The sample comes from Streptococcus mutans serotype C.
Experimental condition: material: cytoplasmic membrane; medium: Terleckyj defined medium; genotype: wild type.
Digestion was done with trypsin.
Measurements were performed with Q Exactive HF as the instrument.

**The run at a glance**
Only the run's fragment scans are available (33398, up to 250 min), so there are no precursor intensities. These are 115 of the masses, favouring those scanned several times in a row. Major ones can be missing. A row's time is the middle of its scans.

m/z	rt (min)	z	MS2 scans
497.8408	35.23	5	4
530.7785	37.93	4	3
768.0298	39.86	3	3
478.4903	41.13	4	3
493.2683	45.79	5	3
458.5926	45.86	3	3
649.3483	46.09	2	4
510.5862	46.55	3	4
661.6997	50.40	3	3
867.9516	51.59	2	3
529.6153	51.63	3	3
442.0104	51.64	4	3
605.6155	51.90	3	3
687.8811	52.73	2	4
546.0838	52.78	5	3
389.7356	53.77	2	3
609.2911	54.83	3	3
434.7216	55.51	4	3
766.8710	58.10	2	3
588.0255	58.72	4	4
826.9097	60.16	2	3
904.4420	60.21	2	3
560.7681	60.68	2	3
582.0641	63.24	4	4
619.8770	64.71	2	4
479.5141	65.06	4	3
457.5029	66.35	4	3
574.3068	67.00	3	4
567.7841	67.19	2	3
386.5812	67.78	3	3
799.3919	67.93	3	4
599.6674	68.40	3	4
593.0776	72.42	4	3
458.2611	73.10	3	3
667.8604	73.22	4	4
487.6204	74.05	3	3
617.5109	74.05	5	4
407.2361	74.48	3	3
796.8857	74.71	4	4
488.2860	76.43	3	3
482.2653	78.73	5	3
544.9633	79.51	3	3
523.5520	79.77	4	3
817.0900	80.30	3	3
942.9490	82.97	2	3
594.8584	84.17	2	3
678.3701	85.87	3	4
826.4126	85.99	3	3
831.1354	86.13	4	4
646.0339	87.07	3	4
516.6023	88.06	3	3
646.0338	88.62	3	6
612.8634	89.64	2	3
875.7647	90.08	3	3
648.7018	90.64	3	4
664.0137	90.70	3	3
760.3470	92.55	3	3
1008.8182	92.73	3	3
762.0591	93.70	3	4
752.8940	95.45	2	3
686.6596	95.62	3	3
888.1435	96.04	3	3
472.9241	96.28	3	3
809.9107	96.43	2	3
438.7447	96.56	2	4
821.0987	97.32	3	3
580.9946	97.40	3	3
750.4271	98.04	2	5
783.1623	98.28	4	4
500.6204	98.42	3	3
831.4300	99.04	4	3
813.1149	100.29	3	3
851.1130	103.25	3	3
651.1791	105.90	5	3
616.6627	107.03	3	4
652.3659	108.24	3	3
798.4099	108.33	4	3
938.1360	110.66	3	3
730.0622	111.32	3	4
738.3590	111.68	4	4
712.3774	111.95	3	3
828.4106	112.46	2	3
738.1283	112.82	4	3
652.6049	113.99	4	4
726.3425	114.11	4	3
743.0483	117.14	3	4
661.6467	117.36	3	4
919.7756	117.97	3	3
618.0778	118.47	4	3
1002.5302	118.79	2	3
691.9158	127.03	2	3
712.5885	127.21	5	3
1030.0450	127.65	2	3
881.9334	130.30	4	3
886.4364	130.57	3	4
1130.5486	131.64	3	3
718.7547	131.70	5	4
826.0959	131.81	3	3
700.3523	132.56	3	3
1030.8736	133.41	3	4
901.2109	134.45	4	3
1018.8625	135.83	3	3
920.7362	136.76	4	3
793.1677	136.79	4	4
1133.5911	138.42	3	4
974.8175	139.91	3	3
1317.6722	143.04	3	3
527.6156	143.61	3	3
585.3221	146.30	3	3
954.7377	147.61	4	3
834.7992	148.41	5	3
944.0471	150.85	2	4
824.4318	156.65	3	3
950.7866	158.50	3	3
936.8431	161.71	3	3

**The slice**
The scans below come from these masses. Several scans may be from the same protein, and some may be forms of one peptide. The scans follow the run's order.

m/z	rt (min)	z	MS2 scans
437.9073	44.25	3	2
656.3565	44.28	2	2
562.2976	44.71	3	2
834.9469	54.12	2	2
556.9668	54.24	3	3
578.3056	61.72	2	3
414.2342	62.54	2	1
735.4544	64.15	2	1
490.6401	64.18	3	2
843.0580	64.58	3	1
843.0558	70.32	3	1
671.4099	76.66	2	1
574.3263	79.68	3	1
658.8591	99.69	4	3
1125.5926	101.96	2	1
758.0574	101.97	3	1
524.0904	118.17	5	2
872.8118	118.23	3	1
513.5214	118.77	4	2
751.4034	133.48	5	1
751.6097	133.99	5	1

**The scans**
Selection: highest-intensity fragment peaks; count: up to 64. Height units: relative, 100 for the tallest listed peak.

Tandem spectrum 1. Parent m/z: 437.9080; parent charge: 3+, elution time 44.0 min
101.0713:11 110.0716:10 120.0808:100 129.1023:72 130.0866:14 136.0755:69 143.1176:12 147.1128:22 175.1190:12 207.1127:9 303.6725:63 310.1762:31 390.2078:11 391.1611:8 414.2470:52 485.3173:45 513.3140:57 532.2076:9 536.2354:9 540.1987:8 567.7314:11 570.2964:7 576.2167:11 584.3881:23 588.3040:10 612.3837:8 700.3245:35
Interpretation: RSIGVVFQDYK (99%)
From: Cell division ATP-binding protein FtsE (ftsE, A0AAX1K3Y1)
Identified fragments: 101.0713 = Imm-Q; 120.0808 = Imm-F; 129.1023 = y1-H2O+; 130.0866 = y1-NH3+; 136.0755 = Imm-Y; 147.1128 = y1+; 310.1762 = y2+; 391.1611 = int(FQD); 414.2470 = b4+; 485.3173 = a5+; 513.3140 = b5+; 536.2354 = y4-NH3+; 584.3881 = a6+; 612.3837 = b6+; 700.3245 = y5+

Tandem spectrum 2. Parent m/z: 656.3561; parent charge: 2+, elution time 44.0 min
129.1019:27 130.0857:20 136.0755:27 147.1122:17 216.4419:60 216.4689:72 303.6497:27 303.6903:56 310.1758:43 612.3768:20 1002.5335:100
The same neutral mass as scan 1, at another charge and at about the same time. The peaks in common include that scan's b6+, y1+ and y2+.
Interpretation: RSIGVVFQDYK (90%)
From: Cell division ATP-binding protein FtsE (ftsE, A0AAX1K3Y1)
Identified fragments: 129.1019 = y1-H2O+; 130.0857 = y1-NH3+; 136.0755 = Imm-Y; 147.1122 = y1+; 310.1758 = y2+; 612.3768 = b6+; 1002.5335 = b9+

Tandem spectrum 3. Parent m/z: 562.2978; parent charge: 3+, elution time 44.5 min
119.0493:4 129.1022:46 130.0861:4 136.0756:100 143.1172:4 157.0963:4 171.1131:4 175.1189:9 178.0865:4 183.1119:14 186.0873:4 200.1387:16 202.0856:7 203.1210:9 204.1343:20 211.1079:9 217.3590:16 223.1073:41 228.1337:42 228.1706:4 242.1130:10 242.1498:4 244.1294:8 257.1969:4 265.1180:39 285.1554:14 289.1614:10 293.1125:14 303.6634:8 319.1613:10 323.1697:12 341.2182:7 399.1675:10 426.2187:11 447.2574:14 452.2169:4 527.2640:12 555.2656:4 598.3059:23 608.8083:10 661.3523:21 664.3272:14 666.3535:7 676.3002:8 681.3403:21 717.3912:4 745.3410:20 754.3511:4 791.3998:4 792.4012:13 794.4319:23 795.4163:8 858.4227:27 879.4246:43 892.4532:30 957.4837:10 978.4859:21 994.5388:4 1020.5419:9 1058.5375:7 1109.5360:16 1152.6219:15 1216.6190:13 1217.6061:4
Interpretation: INLQGTTVLM[Oxidation]ATHNR (99%)
From: Cell division ATP-binding protein FtsE (ftsE, A0AAX1K3Y1)
Identified fragments: 175.1189 = y1+; 200.1387 = a2+; 211.1079 = b2-NH3+; 228.1337 = b2+; 289.1614 = y2+; 341.2182 = b3+; 426.2187 = y3+; 527.2640 = y4+; 598.3059 = y5+; 608.8083 = y11++; 664.3272 = y12-NH3++; 681.3403 = y6-CH4SO+; 745.3410 = y6+; 858.4227 = y7+; 957.4837 = y8+; 994.5388 = y9-CH4SO+; 1058.5375 = y9+; 1216.6190 = y11+
Likely interfering peptide: YEQGVMVSMVDKDGK [z=3] - 204.1343 = y2+; 293.1125 = b2+; 319.1613 = y3+; 447.2574 = y4+; 661.3523 = y6+; 879.4246 = y8+; 978.4859 = y9+; 1109.5360 = y10+

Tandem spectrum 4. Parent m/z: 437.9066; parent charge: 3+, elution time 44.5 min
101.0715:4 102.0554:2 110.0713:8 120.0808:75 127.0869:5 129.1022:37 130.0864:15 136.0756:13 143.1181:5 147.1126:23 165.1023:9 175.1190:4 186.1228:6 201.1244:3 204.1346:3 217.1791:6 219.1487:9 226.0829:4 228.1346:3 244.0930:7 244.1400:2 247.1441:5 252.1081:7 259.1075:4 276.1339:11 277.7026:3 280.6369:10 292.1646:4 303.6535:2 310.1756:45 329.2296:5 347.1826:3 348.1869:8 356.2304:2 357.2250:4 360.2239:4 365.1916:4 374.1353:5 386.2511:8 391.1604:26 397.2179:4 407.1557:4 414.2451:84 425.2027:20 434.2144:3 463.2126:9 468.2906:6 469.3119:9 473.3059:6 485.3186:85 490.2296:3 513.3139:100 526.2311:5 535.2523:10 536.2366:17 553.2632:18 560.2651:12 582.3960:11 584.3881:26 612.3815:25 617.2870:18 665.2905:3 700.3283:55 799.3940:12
Same neutral mass as scan 2, at another charge and at about the same time. Recurring here: that scan's b6+, y1+ and y2+.
Interpretation: RSIGVVFQDYK (99%)
From: Cell division ATP-binding protein FtsE (ftsE, A0AAX1K3Y1)
Identified fragments: 101.0715 = Imm-Q; 120.0808 = Imm-F; 129.1022 = y1-H2O+; 130.0864 = y1-NH3+; 136.0756 = Imm-Y; 147.1126 = y1+; 201.1244 = int(SI); 219.1487 = int(VF-CO); 244.0930 = int(QD); 244.1400 = b2+; 247.1441 = int(VF); 276.1339 = int(FQ); 292.1646 = y2-H2O+; 310.1756 = y2+; 329.2296 = a3+; 357.2250 = b3+; 386.2511 = a4+; 391.1604 = int(FQD); 397.2179 = b4-NH3+; 407.1557 = int(QDY); 414.2451 = b4+; 425.2027 = y3+; 485.3186 = a5+; 490.2296 = int(VFQD); 513.3139 = b5+; 535.2523 = y4-H2O+; 536.2366 = y4-NH3+; 553.2632 = y4+; 584.3881 = a6+; 612.3815 = b6+; 700.3283 = y5+; 799.3940 = y6+

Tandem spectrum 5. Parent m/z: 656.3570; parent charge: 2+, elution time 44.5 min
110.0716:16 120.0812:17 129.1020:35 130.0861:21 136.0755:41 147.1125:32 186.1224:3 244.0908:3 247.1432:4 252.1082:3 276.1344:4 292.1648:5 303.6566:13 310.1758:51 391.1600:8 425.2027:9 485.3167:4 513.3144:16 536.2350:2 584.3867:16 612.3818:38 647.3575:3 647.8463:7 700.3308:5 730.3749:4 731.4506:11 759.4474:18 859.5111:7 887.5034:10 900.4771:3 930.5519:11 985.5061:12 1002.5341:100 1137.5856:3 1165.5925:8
The same neutral mass as scan 4, at another charge and at about the same time. Recurring here: scan 4's b5+, b6+, y1+, y2+, y3+ and y5+.
Interpretation: RSIGVVFQDYK (99%)
From: Cell division ATP-binding protein FtsE (ftsE, A0AAX1K3Y1)
Identified fragments: 120.0812 = Imm-F; 129.1020 = y1-H2O+; 130.0861 = y1-NH3+; 136.0755 = Imm-Y; 147.1125 = y1+; 244.0908 = int(QD); 247.1432 = int(VF); 276.1344 = int(FQ); 292.1648 = y2-H2O+; 310.1758 = y2+; 391.1600 = int(FQD); 425.2027 = y3+; 485.3167 = a5+; 513.3144 = b5+; 536.2350 = y4-NH3+; 584.3867 = a6+; 612.3818 = b6+; 647.8463 = parent-NH3++; 700.3308 = y5+; 731.4506 = a7+; 759.4474 = b7+; 859.5111 = a8+; 887.5034 = b8+; 985.5061 = b9-NH3+; 1002.5341 = b9+; 1137.5856 = y10-H2O+; 1165.5925 = b10+

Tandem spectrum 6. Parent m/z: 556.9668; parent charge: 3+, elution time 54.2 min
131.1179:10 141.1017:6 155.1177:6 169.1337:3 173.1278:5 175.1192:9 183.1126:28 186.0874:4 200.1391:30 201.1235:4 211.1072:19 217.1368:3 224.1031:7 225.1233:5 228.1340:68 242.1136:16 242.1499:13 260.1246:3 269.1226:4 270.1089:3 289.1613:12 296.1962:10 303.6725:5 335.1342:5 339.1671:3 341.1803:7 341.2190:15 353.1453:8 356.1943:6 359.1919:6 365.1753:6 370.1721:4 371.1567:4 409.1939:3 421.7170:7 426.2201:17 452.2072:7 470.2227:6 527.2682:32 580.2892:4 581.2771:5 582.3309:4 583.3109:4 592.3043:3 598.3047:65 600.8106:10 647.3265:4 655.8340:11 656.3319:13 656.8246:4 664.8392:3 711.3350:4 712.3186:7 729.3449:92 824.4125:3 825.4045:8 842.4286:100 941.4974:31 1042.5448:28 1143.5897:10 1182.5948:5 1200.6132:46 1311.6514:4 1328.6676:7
Compared with scan 3, the neutral mass is about 15.99 Da lighter. The peaks in common include that scan's b2+, b3+, y1+, y2+, y3+, y4+ and y5+. Shifted by that mass: that scan's y6+ to 729.3449, y7+ to 842.4286, y8+ to 941.4974, y9+ to 1042.5448, y11+ to 1200.6132.
Interpretation: INLQGTTVLMATHNR (99%)
From: Cell division ATP-binding protein FtsE (ftsE, A0AAX1K3Y1)
Identified fragments: 173.1278 = int(TV-CO); 175.1192 = y1+; 183.1126 = int(TV-H2O); 186.0874 = int(QG); 200.1391 = a2+; 201.1235 = int(TV); 211.1072 = b2-NH3+; 228.1340 = b2+; 242.1136 = int(GTT-H2O); 242.1499 = int(LQ); 260.1246 = int(GTT); 289.1613 = y2+; 341.2190 = b3+; 356.1943 = int(NLQ); 359.1919 = int(GTTV); 365.1753 = y6++; 409.1939 = y3-NH3+; 421.7170 = y7++; 426.2201 = y3+; 527.2682 = y4+; 580.2892 = y5-H2O+; 581.2771 = y5-NH3+; 598.3047 = y5+; 600.8106 = y11++; 655.8340 = y12-H2O++; 656.3319 = y12-NH3++; 664.8392 = y12++; 711.3350 = y6-H2O+; 712.3186 = y6-NH3+; 729.3449 = y6+; 824.4125 = y7-H2O+; 825.4045 = y7-NH3+; 842.4286 = y7+; 941.4974 = y8+; 1042.5448 = y9+; 1143.5897 = y10+; 1182.5948 = y11-H2O+; 1200.6132 = y11+; 1311.6514 = y12-NH3+; 1328.6676 = y12+

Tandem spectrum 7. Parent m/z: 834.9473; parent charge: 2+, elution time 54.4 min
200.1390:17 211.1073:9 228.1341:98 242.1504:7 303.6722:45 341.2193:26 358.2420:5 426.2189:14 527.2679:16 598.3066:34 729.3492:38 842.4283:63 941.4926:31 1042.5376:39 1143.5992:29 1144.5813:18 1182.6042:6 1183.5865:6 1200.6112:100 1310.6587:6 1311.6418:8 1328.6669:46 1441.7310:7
The same neutral mass as scan 6, at another charge and at about the same time. The peaks in common include scan 6's y5+, y6+, y7+, y8+, y9+, y10+, y11+ and y12+.
Interpretation: INLQGTTVLMATHNR (99%)
From: Cell division ATP-binding protein FtsE (ftsE, A0AAX1K3Y1)
Identified fragments: 200.1390 = a2+; 211.1073 = b2-NH3+; 228.1341 = b2+; 242.1504 = int(LQ); 341.2193 = b3+; 426.2189 = y3+; 527.2679 = y4+; 598.3066 = y5+; 729.3492 = y6+; 842.4283 = y7+; 941.4926 = y8+; 1042.5376 = y9+; 1143.5992 = y10+; 1182.6042 = y11-H2O+; 1183.5865 = y11-NH3+; 1200.6112 = y11+; 1310.6587 = y12-H2O+; 1311.6418 = y12-NH3+; 1328.6669 = y12+; 1441.7310 = y13+

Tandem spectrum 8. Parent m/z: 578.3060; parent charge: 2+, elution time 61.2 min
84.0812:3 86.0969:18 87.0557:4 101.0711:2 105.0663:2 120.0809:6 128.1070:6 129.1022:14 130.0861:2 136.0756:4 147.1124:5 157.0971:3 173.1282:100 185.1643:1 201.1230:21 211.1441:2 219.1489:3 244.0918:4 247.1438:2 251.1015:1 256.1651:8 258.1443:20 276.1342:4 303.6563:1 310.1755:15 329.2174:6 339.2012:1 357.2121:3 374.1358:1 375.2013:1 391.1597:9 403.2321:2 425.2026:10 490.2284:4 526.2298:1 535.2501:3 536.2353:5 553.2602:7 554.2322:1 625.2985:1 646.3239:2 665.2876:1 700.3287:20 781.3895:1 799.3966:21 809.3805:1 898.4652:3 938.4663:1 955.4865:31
Compared with scan 4, the neutral mass is about 156.10 Da lighter. Shared peaks include that scan's y1+, y2+, y3+, y4+, y5+ and y6+. Moved by the same mass: scan 4's b3+ to 201.1230 (b2+ here), b4+ to 258.1443 (b3+ here), b5+ to 357.2121 (b4+ here).
Interpretation: SIGVVFQDYK (99%)
From: Cell division ATP-binding protein FtsE (ftsE, A0AAX1K3Y1)
Identified fragments: 84.0812 = Imm-K-NH3; 86.0969 = Imm-L/I; 101.0711 = Imm-Q; 120.0809 = Imm-F; 129.1022 = y1-H2O+; 130.0861 = y1-NH3+; 136.0756 = Imm-Y; 147.1124 = y1+; 157.0971 = int(GV); 173.1282 = a2+; 201.1230 = b2+; 219.1489 = int(VF-CO); 244.0918 = int(QD); 247.1438 = int(VF); 256.1651 = int(GVV); 258.1443 = b3+; 276.1342 = int(FQ); 310.1755 = y2+; 329.2174 = a4+; 339.2012 = b4-H2O+; 357.2121 = b4+; 375.2013 = int(VFQ); 391.1597 = int(FQD); 403.2321 = int(GVVF); 425.2026 = y3+; 490.2284 = int(VFQD); 535.2501 = y4-H2O+; 536.2353 = y4-NH3+; 553.2602 = y4+; 700.3287 = y5+; 781.3895 = y6-H2O+; 799.3966 = y6+; 898.4652 = y7+; 938.4663 = y8-NH3+; 955.4865 = y8+

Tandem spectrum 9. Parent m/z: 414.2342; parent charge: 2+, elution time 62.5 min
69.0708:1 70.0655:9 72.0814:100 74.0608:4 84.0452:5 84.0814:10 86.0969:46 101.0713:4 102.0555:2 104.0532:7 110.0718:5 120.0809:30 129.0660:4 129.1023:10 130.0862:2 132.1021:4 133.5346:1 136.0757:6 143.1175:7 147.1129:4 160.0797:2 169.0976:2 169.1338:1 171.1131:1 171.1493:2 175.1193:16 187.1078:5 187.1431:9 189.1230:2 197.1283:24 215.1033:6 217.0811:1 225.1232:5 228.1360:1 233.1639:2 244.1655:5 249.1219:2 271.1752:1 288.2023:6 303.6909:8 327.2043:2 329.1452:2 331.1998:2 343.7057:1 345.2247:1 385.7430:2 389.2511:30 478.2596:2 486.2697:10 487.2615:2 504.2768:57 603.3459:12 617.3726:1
Interpretation: [Gln->pyro-Glu]-QIVDTLR (99%)
From: Cell division ATP-binding protein FtsE (ftsE, A0AAX1K3Y1)
Identified fragments: 72.0814 = Imm-V; 74.0608 = Imm-T; 84.0452 = a1+; 86.0969 = Imm-L/I; 101.0713 = Imm-Q; 175.1193 = y1+; 187.1078 = int(VD-CO); 197.1283 = a2+; 215.1033 = int(VD); 217.0811 = int(DT); 225.1232 = b2+; 271.1752 = y2-NH3+; 288.2023 = y2+; 389.2511 = y3+; 486.2697 = y4-H2O+; 504.2768 = y4+; 603.3459 = y5+

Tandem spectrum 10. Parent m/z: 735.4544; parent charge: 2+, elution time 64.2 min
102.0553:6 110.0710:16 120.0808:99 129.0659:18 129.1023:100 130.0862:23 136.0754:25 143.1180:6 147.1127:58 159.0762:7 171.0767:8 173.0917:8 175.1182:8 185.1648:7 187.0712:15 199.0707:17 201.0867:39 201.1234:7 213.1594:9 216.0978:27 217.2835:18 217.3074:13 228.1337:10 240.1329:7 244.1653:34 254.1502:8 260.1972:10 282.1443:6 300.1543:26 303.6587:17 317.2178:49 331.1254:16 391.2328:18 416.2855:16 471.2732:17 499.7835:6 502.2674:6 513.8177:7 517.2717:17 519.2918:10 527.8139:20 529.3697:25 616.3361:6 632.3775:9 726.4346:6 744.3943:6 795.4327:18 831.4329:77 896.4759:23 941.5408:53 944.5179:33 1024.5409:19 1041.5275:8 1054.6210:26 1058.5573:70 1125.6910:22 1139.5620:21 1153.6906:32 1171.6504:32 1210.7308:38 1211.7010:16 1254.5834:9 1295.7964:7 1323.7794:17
Interpretation: KRVTEVLDLVGLK (90%)
From: Cell division ATP-binding protein FtsE (ftsE, A0AAX1K3Y1)
Identified fragments: 102.0553 = Imm-E; 129.1023 = y1-H2O+; 130.0862 = y1-NH3+; 147.1127 = y1+; 260.1972 = y2+; 317.2178 = y3+; 416.2855 = y4+; 471.2732 = b8++; 527.8139 = b9++; 529.3697 = y5+; 941.5408 = b8+; 1054.6210 = b9+; 1125.6910 = a10+; 1153.6906 = b10+
Likely interfering peptide: EAVLNISQVEVNR [z=2] - 175.1182 = y1+; 201.0867 = b2+; 300.1543 = b3+; 517.2717 = y4+; 616.3361 = y5+; 744.3943 = y6+; 831.4329 = y7+; 944.5179 = y8+; 1058.5573 = y9+

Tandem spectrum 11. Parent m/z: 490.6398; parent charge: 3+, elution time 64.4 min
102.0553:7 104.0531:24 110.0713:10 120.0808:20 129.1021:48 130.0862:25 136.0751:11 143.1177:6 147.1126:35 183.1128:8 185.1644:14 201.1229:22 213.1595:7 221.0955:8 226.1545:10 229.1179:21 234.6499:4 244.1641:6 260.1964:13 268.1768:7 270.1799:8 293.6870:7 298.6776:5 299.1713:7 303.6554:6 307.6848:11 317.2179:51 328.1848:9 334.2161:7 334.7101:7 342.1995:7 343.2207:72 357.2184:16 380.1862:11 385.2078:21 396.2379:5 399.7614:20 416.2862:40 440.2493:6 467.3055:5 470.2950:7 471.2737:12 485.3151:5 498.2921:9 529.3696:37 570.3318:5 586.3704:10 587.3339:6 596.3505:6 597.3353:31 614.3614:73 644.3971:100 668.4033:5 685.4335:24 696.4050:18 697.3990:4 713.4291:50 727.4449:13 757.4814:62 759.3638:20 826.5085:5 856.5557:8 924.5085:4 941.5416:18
Same neutral mass as scan 10, in a different charge state and at about the same time. Recurring here: scan 10's b8+, b8++, y1+, y2+, y3+, y4+ and y5+.
Interpretation: KRVTEVLDLVGLK (99%)
From: Cell division ATP-binding protein FtsE (ftsE, A0AAX1K3Y1)
Identified fragments: 102.0553 = Imm-E; 129.1021 = y1-H2O+; 130.0862 = y1-NH3+; 147.1126 = y1+; 183.1128 = int(VT-H2O); 185.1644 = int(VL-CO); 201.1229 = int(VT); 213.1595 = int(VL); 229.1179 = int(EV); 234.6499 = b4-NH3++; 260.1964 = y2+; 268.1768 = b2-NH3+; 270.1799 = int(LVG); 298.6776 = b5-H2O++; 299.1713 = b5-NH3++; 307.6848 = b5++; 317.2179 = y3+; 328.1848 = int(VLD); 342.1995 = int(EVL); 357.2184 = b6++; 385.2078 = int(DLVG); 416.2862 = y4+; 467.3055 = b4-H2O+; 471.2737 = b8++; 485.3151 = b4+; 529.3696 = y5+; 586.3704 = a5+; 596.3505 = b5-H2O+; 597.3353 = b5-NH3+; 614.3614 = b5+; 644.3971 = y6+; 685.4335 = a6+; 696.4050 = b6-NH3+; 713.4291 = b6+; 757.4814 = y7+; 826.5085 = b7+; 856.5557 = y8+; 924.5085 = b8-NH3+; 941.5416 = b8+

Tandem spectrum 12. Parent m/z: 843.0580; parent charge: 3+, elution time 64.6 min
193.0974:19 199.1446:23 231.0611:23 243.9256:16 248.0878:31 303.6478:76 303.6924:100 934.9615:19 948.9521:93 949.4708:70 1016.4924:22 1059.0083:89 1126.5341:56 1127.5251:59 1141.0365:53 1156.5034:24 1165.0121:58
Interpretation: VVAIEDGRIVRDEEEGEYGYND (60%)
From: Cell division ATP-binding protein FtsE (ftsE, A0AAX1K3Y1), if the peptide is right
Identified fragments: 199.1446 = b2+; 231.0611 = y2-NH3+; 248.0878 = y2+; 1059.0083 = b19++; 1156.5034 = y20-NH3++; 1165.0121 = y20++

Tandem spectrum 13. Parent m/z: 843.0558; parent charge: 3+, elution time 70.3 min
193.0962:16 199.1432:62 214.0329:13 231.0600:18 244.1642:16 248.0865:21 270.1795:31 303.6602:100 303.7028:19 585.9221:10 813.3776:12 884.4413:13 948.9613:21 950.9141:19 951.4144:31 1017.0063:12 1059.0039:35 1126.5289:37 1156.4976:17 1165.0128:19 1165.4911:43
Interpretation: VVAIEDGRIVRDEEEGEYGYND (90%)
From: Cell division ATP-binding protein FtsE (ftsE, A0AAX1K3Y1)
Identified fragments: 199.1432 = b2+; 231.0600 = y2-NH3+; 248.0865 = y2+; 270.1795 = b3+; 884.4413 = b16++; 948.9613 = b17++; 950.9141 = y16++; 951.4144 = y16++ isotope; 1059.0039 = b19++; 1156.4976 = y20-NH3++; 1165.0128 = y20++

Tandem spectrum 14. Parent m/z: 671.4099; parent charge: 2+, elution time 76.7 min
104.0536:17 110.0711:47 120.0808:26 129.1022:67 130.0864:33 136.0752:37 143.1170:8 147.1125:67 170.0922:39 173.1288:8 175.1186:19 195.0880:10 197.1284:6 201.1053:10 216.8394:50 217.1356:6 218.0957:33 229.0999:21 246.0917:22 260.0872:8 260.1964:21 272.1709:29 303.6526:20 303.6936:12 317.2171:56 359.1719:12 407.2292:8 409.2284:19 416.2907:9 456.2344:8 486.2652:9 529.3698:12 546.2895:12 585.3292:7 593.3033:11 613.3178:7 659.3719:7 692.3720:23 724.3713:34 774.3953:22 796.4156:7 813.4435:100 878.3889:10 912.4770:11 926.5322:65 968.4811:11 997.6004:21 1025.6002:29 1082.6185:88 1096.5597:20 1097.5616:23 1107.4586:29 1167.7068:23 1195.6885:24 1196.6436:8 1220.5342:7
Relative to scan 10, the neutral mass is about 128.09 Da lighter. The peaks in common include that scan's y1+, y2+, y3+, y4+ and y5+. Shifted by that mass, divided by the ion's charge: scan 10's b8+ to 813.4435 (b7+ here), b8++ to 407.2292 (b7++ here), b9+ to 926.5322 (b8+ here), b10+ to 1025.6002 (b9+ here).
Interpretation: RVTEVLDLVGLK (99%)
From: Cell division ATP-binding protein FtsE (ftsE, A0AAX1K3Y1)
Identified fragments: 129.1022 = y1-H2O+; 130.0864 = y1-NH3+; 147.1125 = y1+; 260.1964 = y2+; 317.2171 = y3+; 407.2292 = b7++; 416.2907 = y4+; 486.2652 = b4+; 529.3698 = y5+; 585.3292 = b5+; 796.4156 = b7-NH3+; 813.4435 = b7+; 926.5322 = b8+; 997.6004 = a9+; 1025.6002 = b9+; 1082.6185 = b10+; 1167.7068 = y11-H2O+; 1195.6885 = b11+

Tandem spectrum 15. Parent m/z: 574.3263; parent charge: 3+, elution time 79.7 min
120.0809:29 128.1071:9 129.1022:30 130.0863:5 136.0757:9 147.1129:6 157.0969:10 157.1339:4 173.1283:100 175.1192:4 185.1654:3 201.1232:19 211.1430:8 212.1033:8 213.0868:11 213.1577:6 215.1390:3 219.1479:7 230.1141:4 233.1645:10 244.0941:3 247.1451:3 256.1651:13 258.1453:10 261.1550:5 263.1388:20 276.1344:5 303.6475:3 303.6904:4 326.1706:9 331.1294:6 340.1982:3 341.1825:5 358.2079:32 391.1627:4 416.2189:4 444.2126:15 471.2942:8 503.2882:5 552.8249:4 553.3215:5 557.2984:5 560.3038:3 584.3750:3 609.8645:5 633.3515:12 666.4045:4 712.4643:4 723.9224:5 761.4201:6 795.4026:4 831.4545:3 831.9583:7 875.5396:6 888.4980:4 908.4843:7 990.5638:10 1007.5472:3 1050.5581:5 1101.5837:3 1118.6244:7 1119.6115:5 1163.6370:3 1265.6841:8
Compared with scan 8, this peptide measures about 565.36 Da heavier. Shared peaks include that scan's b2+, b3+ and y1+. Moved by the same mass: scan 8's y2+ to 875.5396 (y7+ here), y3+ to 990.5638 (y8+ here), y4+ to 1118.6244 (y9+ here), y5+ to 1265.6841 (y10+ here).
Interpretation: SIGVVFQDYKLLPNK (99%)
From: Cell division ATP-binding protein FtsE (ftsE, A0AAX1K3Y1)
Identified fragments: 120.0809 = Imm-F; 129.1022 = y1-H2O+; 130.0863 = y1-NH3+; 136.0757 = Imm-Y; 147.1129 = y1+; 157.0969 = int(GV); 173.1283 = a2+; 201.1232 = b2+; 211.1430 = int(LP); 212.1033 = int(PN); 219.1479 = int(VF-CO); 244.0941 = int(QD); 247.1451 = int(VF); 256.1651 = int(GVV); 258.1453 = b3+; 261.1550 = y2+; 276.1344 = int(FQ); 340.1982 = y3-H2O+; 341.1825 = y3-NH3+; 358.2079 = y3+; 391.1627 = int(FQD); 471.2942 = y4+; 560.3038 = b10-H2O++; 584.3750 = y5+; 633.3515 = y10++; 712.4643 = y6+; 875.5396 = y7+; 990.5638 = y8+; 1101.5837 = y9-NH3+; 1118.6244 = y9+; 1265.6841 = y10+

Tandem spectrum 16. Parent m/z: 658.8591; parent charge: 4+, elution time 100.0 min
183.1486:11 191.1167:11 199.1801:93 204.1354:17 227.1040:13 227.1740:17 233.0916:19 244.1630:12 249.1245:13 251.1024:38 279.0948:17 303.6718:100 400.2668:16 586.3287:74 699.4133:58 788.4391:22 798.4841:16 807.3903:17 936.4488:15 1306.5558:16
Interpretation: LLPNKTVFENIAFAM[Oxidation]EVIGEKPR (60%)
From: Cell division ATP-binding protein FtsE (ftsE, A0AAX1K3Y1), if the peptide is right
Identified fragments: 199.1801 = a2+; 227.1740 = b2+; 400.2668 = y3+; 586.3287 = y5+; 699.4133 = y6+; 798.4841 = y7+

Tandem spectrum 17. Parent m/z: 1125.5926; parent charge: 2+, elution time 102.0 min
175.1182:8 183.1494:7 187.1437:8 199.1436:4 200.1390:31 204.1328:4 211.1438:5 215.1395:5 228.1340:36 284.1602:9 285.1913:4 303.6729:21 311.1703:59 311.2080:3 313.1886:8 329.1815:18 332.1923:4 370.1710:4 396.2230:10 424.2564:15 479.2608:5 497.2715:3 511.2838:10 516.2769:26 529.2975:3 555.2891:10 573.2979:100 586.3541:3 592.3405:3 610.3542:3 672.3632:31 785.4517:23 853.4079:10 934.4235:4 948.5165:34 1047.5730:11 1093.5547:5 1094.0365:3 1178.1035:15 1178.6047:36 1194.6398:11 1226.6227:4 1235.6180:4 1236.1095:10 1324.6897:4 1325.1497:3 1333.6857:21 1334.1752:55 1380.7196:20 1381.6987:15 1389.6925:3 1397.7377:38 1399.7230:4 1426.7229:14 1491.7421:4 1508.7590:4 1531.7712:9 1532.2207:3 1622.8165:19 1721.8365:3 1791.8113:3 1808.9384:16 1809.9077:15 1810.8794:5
Interpretation: NITISVNQGEFVYLVGPSGAGK (99%)
From: Cell division ATP-binding protein FtsE (ftsE, A0AAX1K3Y1)
Identified fragments: 187.1437 = int(IT-CO); 200.1390 = a2+; 204.1328 = y2+; 215.1395 = int(IT); 228.1340 = b2+; 311.1703 = b3-H2O+; 329.1815 = b3+; 332.1923 = y4+; 370.1710 = int(PSGAG); 424.2564 = b4-H2O+; 511.2838 = b5-H2O+; 516.2769 = y6+; 529.2975 = b5+; 555.2891 = y7-H2O+; 573.2979 = y7+; 610.3542 = b6-H2O+; 672.3632 = y8+; 785.4517 = y9+; 948.5165 = y10+; 1047.5730 = y11+; 1194.6398 = y12+; 1380.7196 = y14+; 1491.7421 = y15-NH3+; 1508.7590 = y15+; 1622.8165 = y16+; 1808.9384 = y18+

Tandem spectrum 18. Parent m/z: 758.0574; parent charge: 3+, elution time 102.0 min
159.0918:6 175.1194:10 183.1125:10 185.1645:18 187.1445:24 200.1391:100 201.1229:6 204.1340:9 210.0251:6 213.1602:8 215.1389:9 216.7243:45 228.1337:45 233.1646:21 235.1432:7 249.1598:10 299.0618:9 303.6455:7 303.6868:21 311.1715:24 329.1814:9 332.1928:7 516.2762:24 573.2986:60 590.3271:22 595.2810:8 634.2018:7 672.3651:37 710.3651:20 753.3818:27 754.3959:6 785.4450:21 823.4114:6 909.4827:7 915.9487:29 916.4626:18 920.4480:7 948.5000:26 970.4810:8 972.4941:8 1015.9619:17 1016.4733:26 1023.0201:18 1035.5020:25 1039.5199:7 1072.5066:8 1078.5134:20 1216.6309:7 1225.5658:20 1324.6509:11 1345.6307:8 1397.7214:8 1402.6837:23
Against scan 17, the neutral mass is about 21.98 Da heavier. Recurring here: scan 17's b2+, b3+, y2+, y4+, y6+, y7+, y8+ and y9+. Moved by the same mass: that scan's y14+ to 1402.6837.
Interpretation: NITISVNQGEFVYLVGPSGAGK with a sodium ion in place of a proton (+21.982 Da) (unlocalised) (90%)
From: Cell division ATP-binding protein FtsE (ftsE, A0AAX1K3Y1)
Identified fragments: 183.1125 = int(IS-H2O); 185.1645 = int(LV-CO); 187.1445 = int(IT-CO); 200.1391 = a2+; 201.1229 = int(IS); 204.1340 = y2+; 213.1602 = int(LV); 215.1389 = int(IT); 228.1337 = b2+; 311.1715 = b3-H2O+; 329.1814 = b3+; 332.1928 = y4+; 516.2762 = y6+; 573.2986 = y7+; 672.3651 = y8+; 785.4450 = y9+; 909.4827 = b9-H2O+; 915.9487 = y18++; 972.4941 = y19++; 1023.0201 = y20++; 1078.5134 = b10+; 1225.5658 = b11+; 1324.6509 = b12+; 1402.6837 = y14+

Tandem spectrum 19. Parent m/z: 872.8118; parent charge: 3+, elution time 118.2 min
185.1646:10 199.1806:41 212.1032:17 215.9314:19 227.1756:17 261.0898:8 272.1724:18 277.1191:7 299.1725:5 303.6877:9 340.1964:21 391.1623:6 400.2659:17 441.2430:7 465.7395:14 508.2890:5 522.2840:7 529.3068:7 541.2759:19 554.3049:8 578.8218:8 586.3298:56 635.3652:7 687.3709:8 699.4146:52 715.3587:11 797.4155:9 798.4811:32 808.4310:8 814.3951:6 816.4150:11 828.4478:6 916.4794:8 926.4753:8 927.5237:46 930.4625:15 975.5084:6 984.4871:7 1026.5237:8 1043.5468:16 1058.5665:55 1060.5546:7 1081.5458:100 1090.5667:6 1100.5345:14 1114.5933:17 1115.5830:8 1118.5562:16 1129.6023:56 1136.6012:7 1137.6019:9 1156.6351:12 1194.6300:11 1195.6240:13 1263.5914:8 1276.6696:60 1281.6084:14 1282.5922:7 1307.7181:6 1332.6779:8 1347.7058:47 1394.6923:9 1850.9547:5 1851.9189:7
Interpretation: LLPNKTVFENIAFAMEVIGEKPR (99%)
From: Cell division ATP-binding protein FtsE (ftsE, A0AAX1K3Y1)
Identified fragments: 199.1806 = a2+; 212.1032 = int(PN); 227.1756 = b2+; 261.0898 = int(ME); 272.1724 = y2+; 277.1191 = int(FE); 299.1725 = int(NIA); 340.1964 = int(PNK); 391.1623 = int(FEN); 400.2659 = y3+; 441.2430 = int(PNKT); 529.3068 = y4+; 578.8218 = b10++; 586.3298 = y5+; 635.3652 = b11++; 699.4146 = y6+; 798.4811 = y7+; 927.5237 = y8+; 975.5084 = y17++; 1058.5665 = y9+; 1129.6023 = y10+; 1156.6351 = b10+; 1195.6240 = y21++; 1276.6696 = y11+; 1347.7058 = y12+; 1850.9547 = y16+
Likely interfering peptide: ASPDHPVLVDSYLVGSEC[Carbamidomethyl]EVDAISDGKDVLIPGIMEHIER [z=5] - 554.3049 = y4+; 984.4871 = y8+; 1081.5458 = y9+; 1194.6300 = y10+; 1281.6084 = b12+; 1307.7181 = y11+; 1394.6923 = b13+

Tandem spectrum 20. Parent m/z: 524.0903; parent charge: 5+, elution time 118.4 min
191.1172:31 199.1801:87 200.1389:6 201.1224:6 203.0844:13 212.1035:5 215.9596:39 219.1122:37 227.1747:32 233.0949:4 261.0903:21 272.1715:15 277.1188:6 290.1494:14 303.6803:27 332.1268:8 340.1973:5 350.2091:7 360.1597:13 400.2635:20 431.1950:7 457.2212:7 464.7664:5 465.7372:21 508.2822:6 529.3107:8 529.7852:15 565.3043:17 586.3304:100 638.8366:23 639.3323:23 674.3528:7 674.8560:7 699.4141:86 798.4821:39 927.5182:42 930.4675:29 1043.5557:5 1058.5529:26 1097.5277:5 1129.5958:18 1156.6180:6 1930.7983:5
The same neutral mass as scan 19, in a different charge state and at about the same time. Shared peaks include that scan's y3+, y4+, y5+, y6+, y7+, y8+, y9+ and y10+.
Interpretation: LLPNKTVFENIAFAMEVIGEKPR (99%)
From: Cell division ATP-binding protein FtsE (ftsE, A0AAX1K3Y1)
Identified fragments: 191.1172 = int(AF-CO); 199.1801 = a2+; 201.1224 = int(TV); 203.0844 = int(AM); 212.1035 = int(PN); 219.1122 = int(AF); 227.1747 = b2+; 233.0949 = int(ME-CO); 261.0903 = int(ME); 272.1715 = y2+; 277.1188 = int(FE); 290.1494 = int(AFA); 332.1268 = int(AME); 340.1973 = int(PNK); 350.2091 = y6++; 360.1597 = int(MEV); 400.2635 = y3+; 431.1950 = int(AMEV); 529.3107 = y4+; 529.7852 = y9++; 565.3043 = y10++; 586.3304 = y5+; 638.8366 = y11++; 639.3323 = y11++ isotope; 674.3528 = y12++; 674.8560 = y12++ isotope; 699.4141 = y6+; 798.4821 = y7+; 927.5182 = y8+; 1058.5529 = y9+; 1129.5958 = y10+; 1156.6180 = b10+

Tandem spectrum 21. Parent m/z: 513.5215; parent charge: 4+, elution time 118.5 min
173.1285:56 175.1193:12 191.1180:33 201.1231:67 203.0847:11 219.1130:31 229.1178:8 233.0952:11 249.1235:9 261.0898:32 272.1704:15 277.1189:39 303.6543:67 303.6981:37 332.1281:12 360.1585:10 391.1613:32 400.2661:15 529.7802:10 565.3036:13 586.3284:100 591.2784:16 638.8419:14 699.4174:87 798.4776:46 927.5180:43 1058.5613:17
Compared with scan 19, the neutral mass is about 565.36 Da lighter. Recurring here: scan 19's y2+, y3+, y5+, y6+, y7+, y8+ and y9+. Shifted by that mass: scan 19's b10+ to 591.2784 (b5+ here).
Interpretation: TVFENIAFAMEVIGEKPR (99%)
From: Cell division ATP-binding protein FtsE (ftsE, A0AAX1K3Y1)
Identified fragments: 173.1285 = a2+; 175.1193 = y1+; 191.1180 = int(AF-CO); 201.1231 = b2+; 203.0847 = int(AM); 219.1130 = int(AF); 229.1178 = int(EV); 233.0952 = int(ME-CO); 249.1235 = int(FE-CO); 261.0898 = int(ME); 272.1704 = y2+; 277.1189 = int(FE); 332.1281 = int(AME); 360.1585 = int(MEV); 391.1613 = int(FEN); 400.2661 = y3+; 529.7802 = y9++; 565.3036 = y10++; 586.3284 = y5+; 591.2784 = b5+; 638.8419 = y11++; 699.4174 = y6+; 798.4776 = y7+; 927.5180 = y8+; 1058.5613 = y9+

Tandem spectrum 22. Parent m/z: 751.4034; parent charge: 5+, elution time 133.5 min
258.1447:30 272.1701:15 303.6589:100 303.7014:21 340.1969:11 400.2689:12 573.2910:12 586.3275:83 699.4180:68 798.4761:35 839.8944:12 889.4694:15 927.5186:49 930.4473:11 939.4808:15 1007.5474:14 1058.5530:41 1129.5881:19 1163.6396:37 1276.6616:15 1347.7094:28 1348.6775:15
Compared with scan 20, this peptide measures about 1136.57 Da heavier. Shared peaks include scan 20's y2+, y3+, y5+, y6+, y7+, y8+, y9+ and y10+.
Interpretation: SIGVVFQDYKLLPNKTVFENIAFAMEVIGEKPR (90%)
From: Cell division ATP-binding protein FtsE (ftsE, A0AAX1K3Y1)
Identified fragments: 258.1447 = b3+; 272.1701 = y2+; 340.1969 = int(PNK); 400.2689 = y3+; 586.3275 = y5+; 699.4180 = y6+; 798.4761 = y7+; 927.5186 = y8+; 1058.5530 = y9+; 1129.5881 = y10+; 1276.6616 = y11+; 1347.7094 = y12+

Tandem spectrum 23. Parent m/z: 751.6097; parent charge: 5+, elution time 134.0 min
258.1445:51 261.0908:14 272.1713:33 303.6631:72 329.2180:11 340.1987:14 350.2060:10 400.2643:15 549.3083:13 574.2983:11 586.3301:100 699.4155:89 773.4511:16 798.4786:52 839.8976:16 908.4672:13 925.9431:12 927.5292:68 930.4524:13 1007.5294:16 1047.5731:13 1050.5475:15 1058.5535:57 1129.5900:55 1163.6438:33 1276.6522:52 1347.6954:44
Interpretation: SIGVVFQDYKLLPNKTVFENIAFAMEVIGEKPR isolated at M+1 (85%)
From: Cell division ATP-binding protein FtsE (ftsE, A0AAX1K3Y1)
Identified fragments: 258.1445 = b3+; 261.0908 = int(ME); 272.1713 = y2+; 329.2180 = int(KTV); 340.1987 = int(PNK); 350.2060 = y6++; 400.2643 = y3+; 586.3301 = y5+; 699.4155 = y6+; 798.4786 = y7+; 927.5292 = y8+; 1058.5535 = y9+; 1129.5900 = y10+; 1276.6522 = y11+; 1347.6954 = y12+

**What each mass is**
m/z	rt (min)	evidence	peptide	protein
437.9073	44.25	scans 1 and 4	RSIGVVFQDYK	ftsE
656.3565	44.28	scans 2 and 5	RSIGVVFQDYK	ftsE
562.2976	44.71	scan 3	INLQGTTVLM[Oxidation]ATHNR	ftsE
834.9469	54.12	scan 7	INLQGTTVLMATHNR	ftsE
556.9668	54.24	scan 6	INLQGTTVLMATHNR	ftsE
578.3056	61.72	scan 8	SIGVVFQDYK	ftsE
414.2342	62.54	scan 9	[Gln->pyro-Glu]-QIVDTLR	ftsE
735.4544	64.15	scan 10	KRVTEVLDLVGLK	ftsE
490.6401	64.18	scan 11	KRVTEVLDLVGLK	ftsE
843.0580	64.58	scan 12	VVAIEDGRIVRDEEEGEYGYND (uncertain)	ftsE, if the peptide is right
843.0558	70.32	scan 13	VVAIEDGRIVRDEEEGEYGYND	ftsE
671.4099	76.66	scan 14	RVTEVLDLVGLK	ftsE
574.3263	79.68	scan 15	SIGVVFQDYKLLPNK	ftsE
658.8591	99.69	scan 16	LLPNKTVFENIAFAM[Oxidation]EVIGEKPR (uncertain)	ftsE, if the peptide is right
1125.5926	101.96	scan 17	NITISVNQGEFVYLVGPSGAGK	ftsE
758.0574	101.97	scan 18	NITISVNQGEFVYLVGPSGAGK, carrying a sodium ion in place of a proton (+21.982 Da) at an undetermined site	ftsE
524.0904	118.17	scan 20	LLPNKTVFENIAFAMEVIGEKPR	ftsE
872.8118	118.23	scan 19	LLPNKTVFENIAFAMEVIGEKPR	ftsE
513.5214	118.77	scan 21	TVFENIAFAMEVIGEKPR	ftsE
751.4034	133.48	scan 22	SIGVVFQDYKLLPNKTVFENIAFAMEVIGEKPR	ftsE
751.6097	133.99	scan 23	SIGVVFQDYKLLPNKTVFENIAFAMEVIGEKPR isolated at M+1	ftsE

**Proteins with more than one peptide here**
- Scans 1, 2, 3, 4, 5, 6, 7, 8, 9, 10, 11, 13, 14, 15, 17, 18, 19, 20, 21, 22 and 23: 12 peptides of Cell division ATP-binding protein FtsE (ftsE, A0AAX1K3Y1). These scans cover residues 22-43, 81-114, 118-130, 185-206 and 209-230 of its 230 residues. Scans 12 and 16 may belong here too.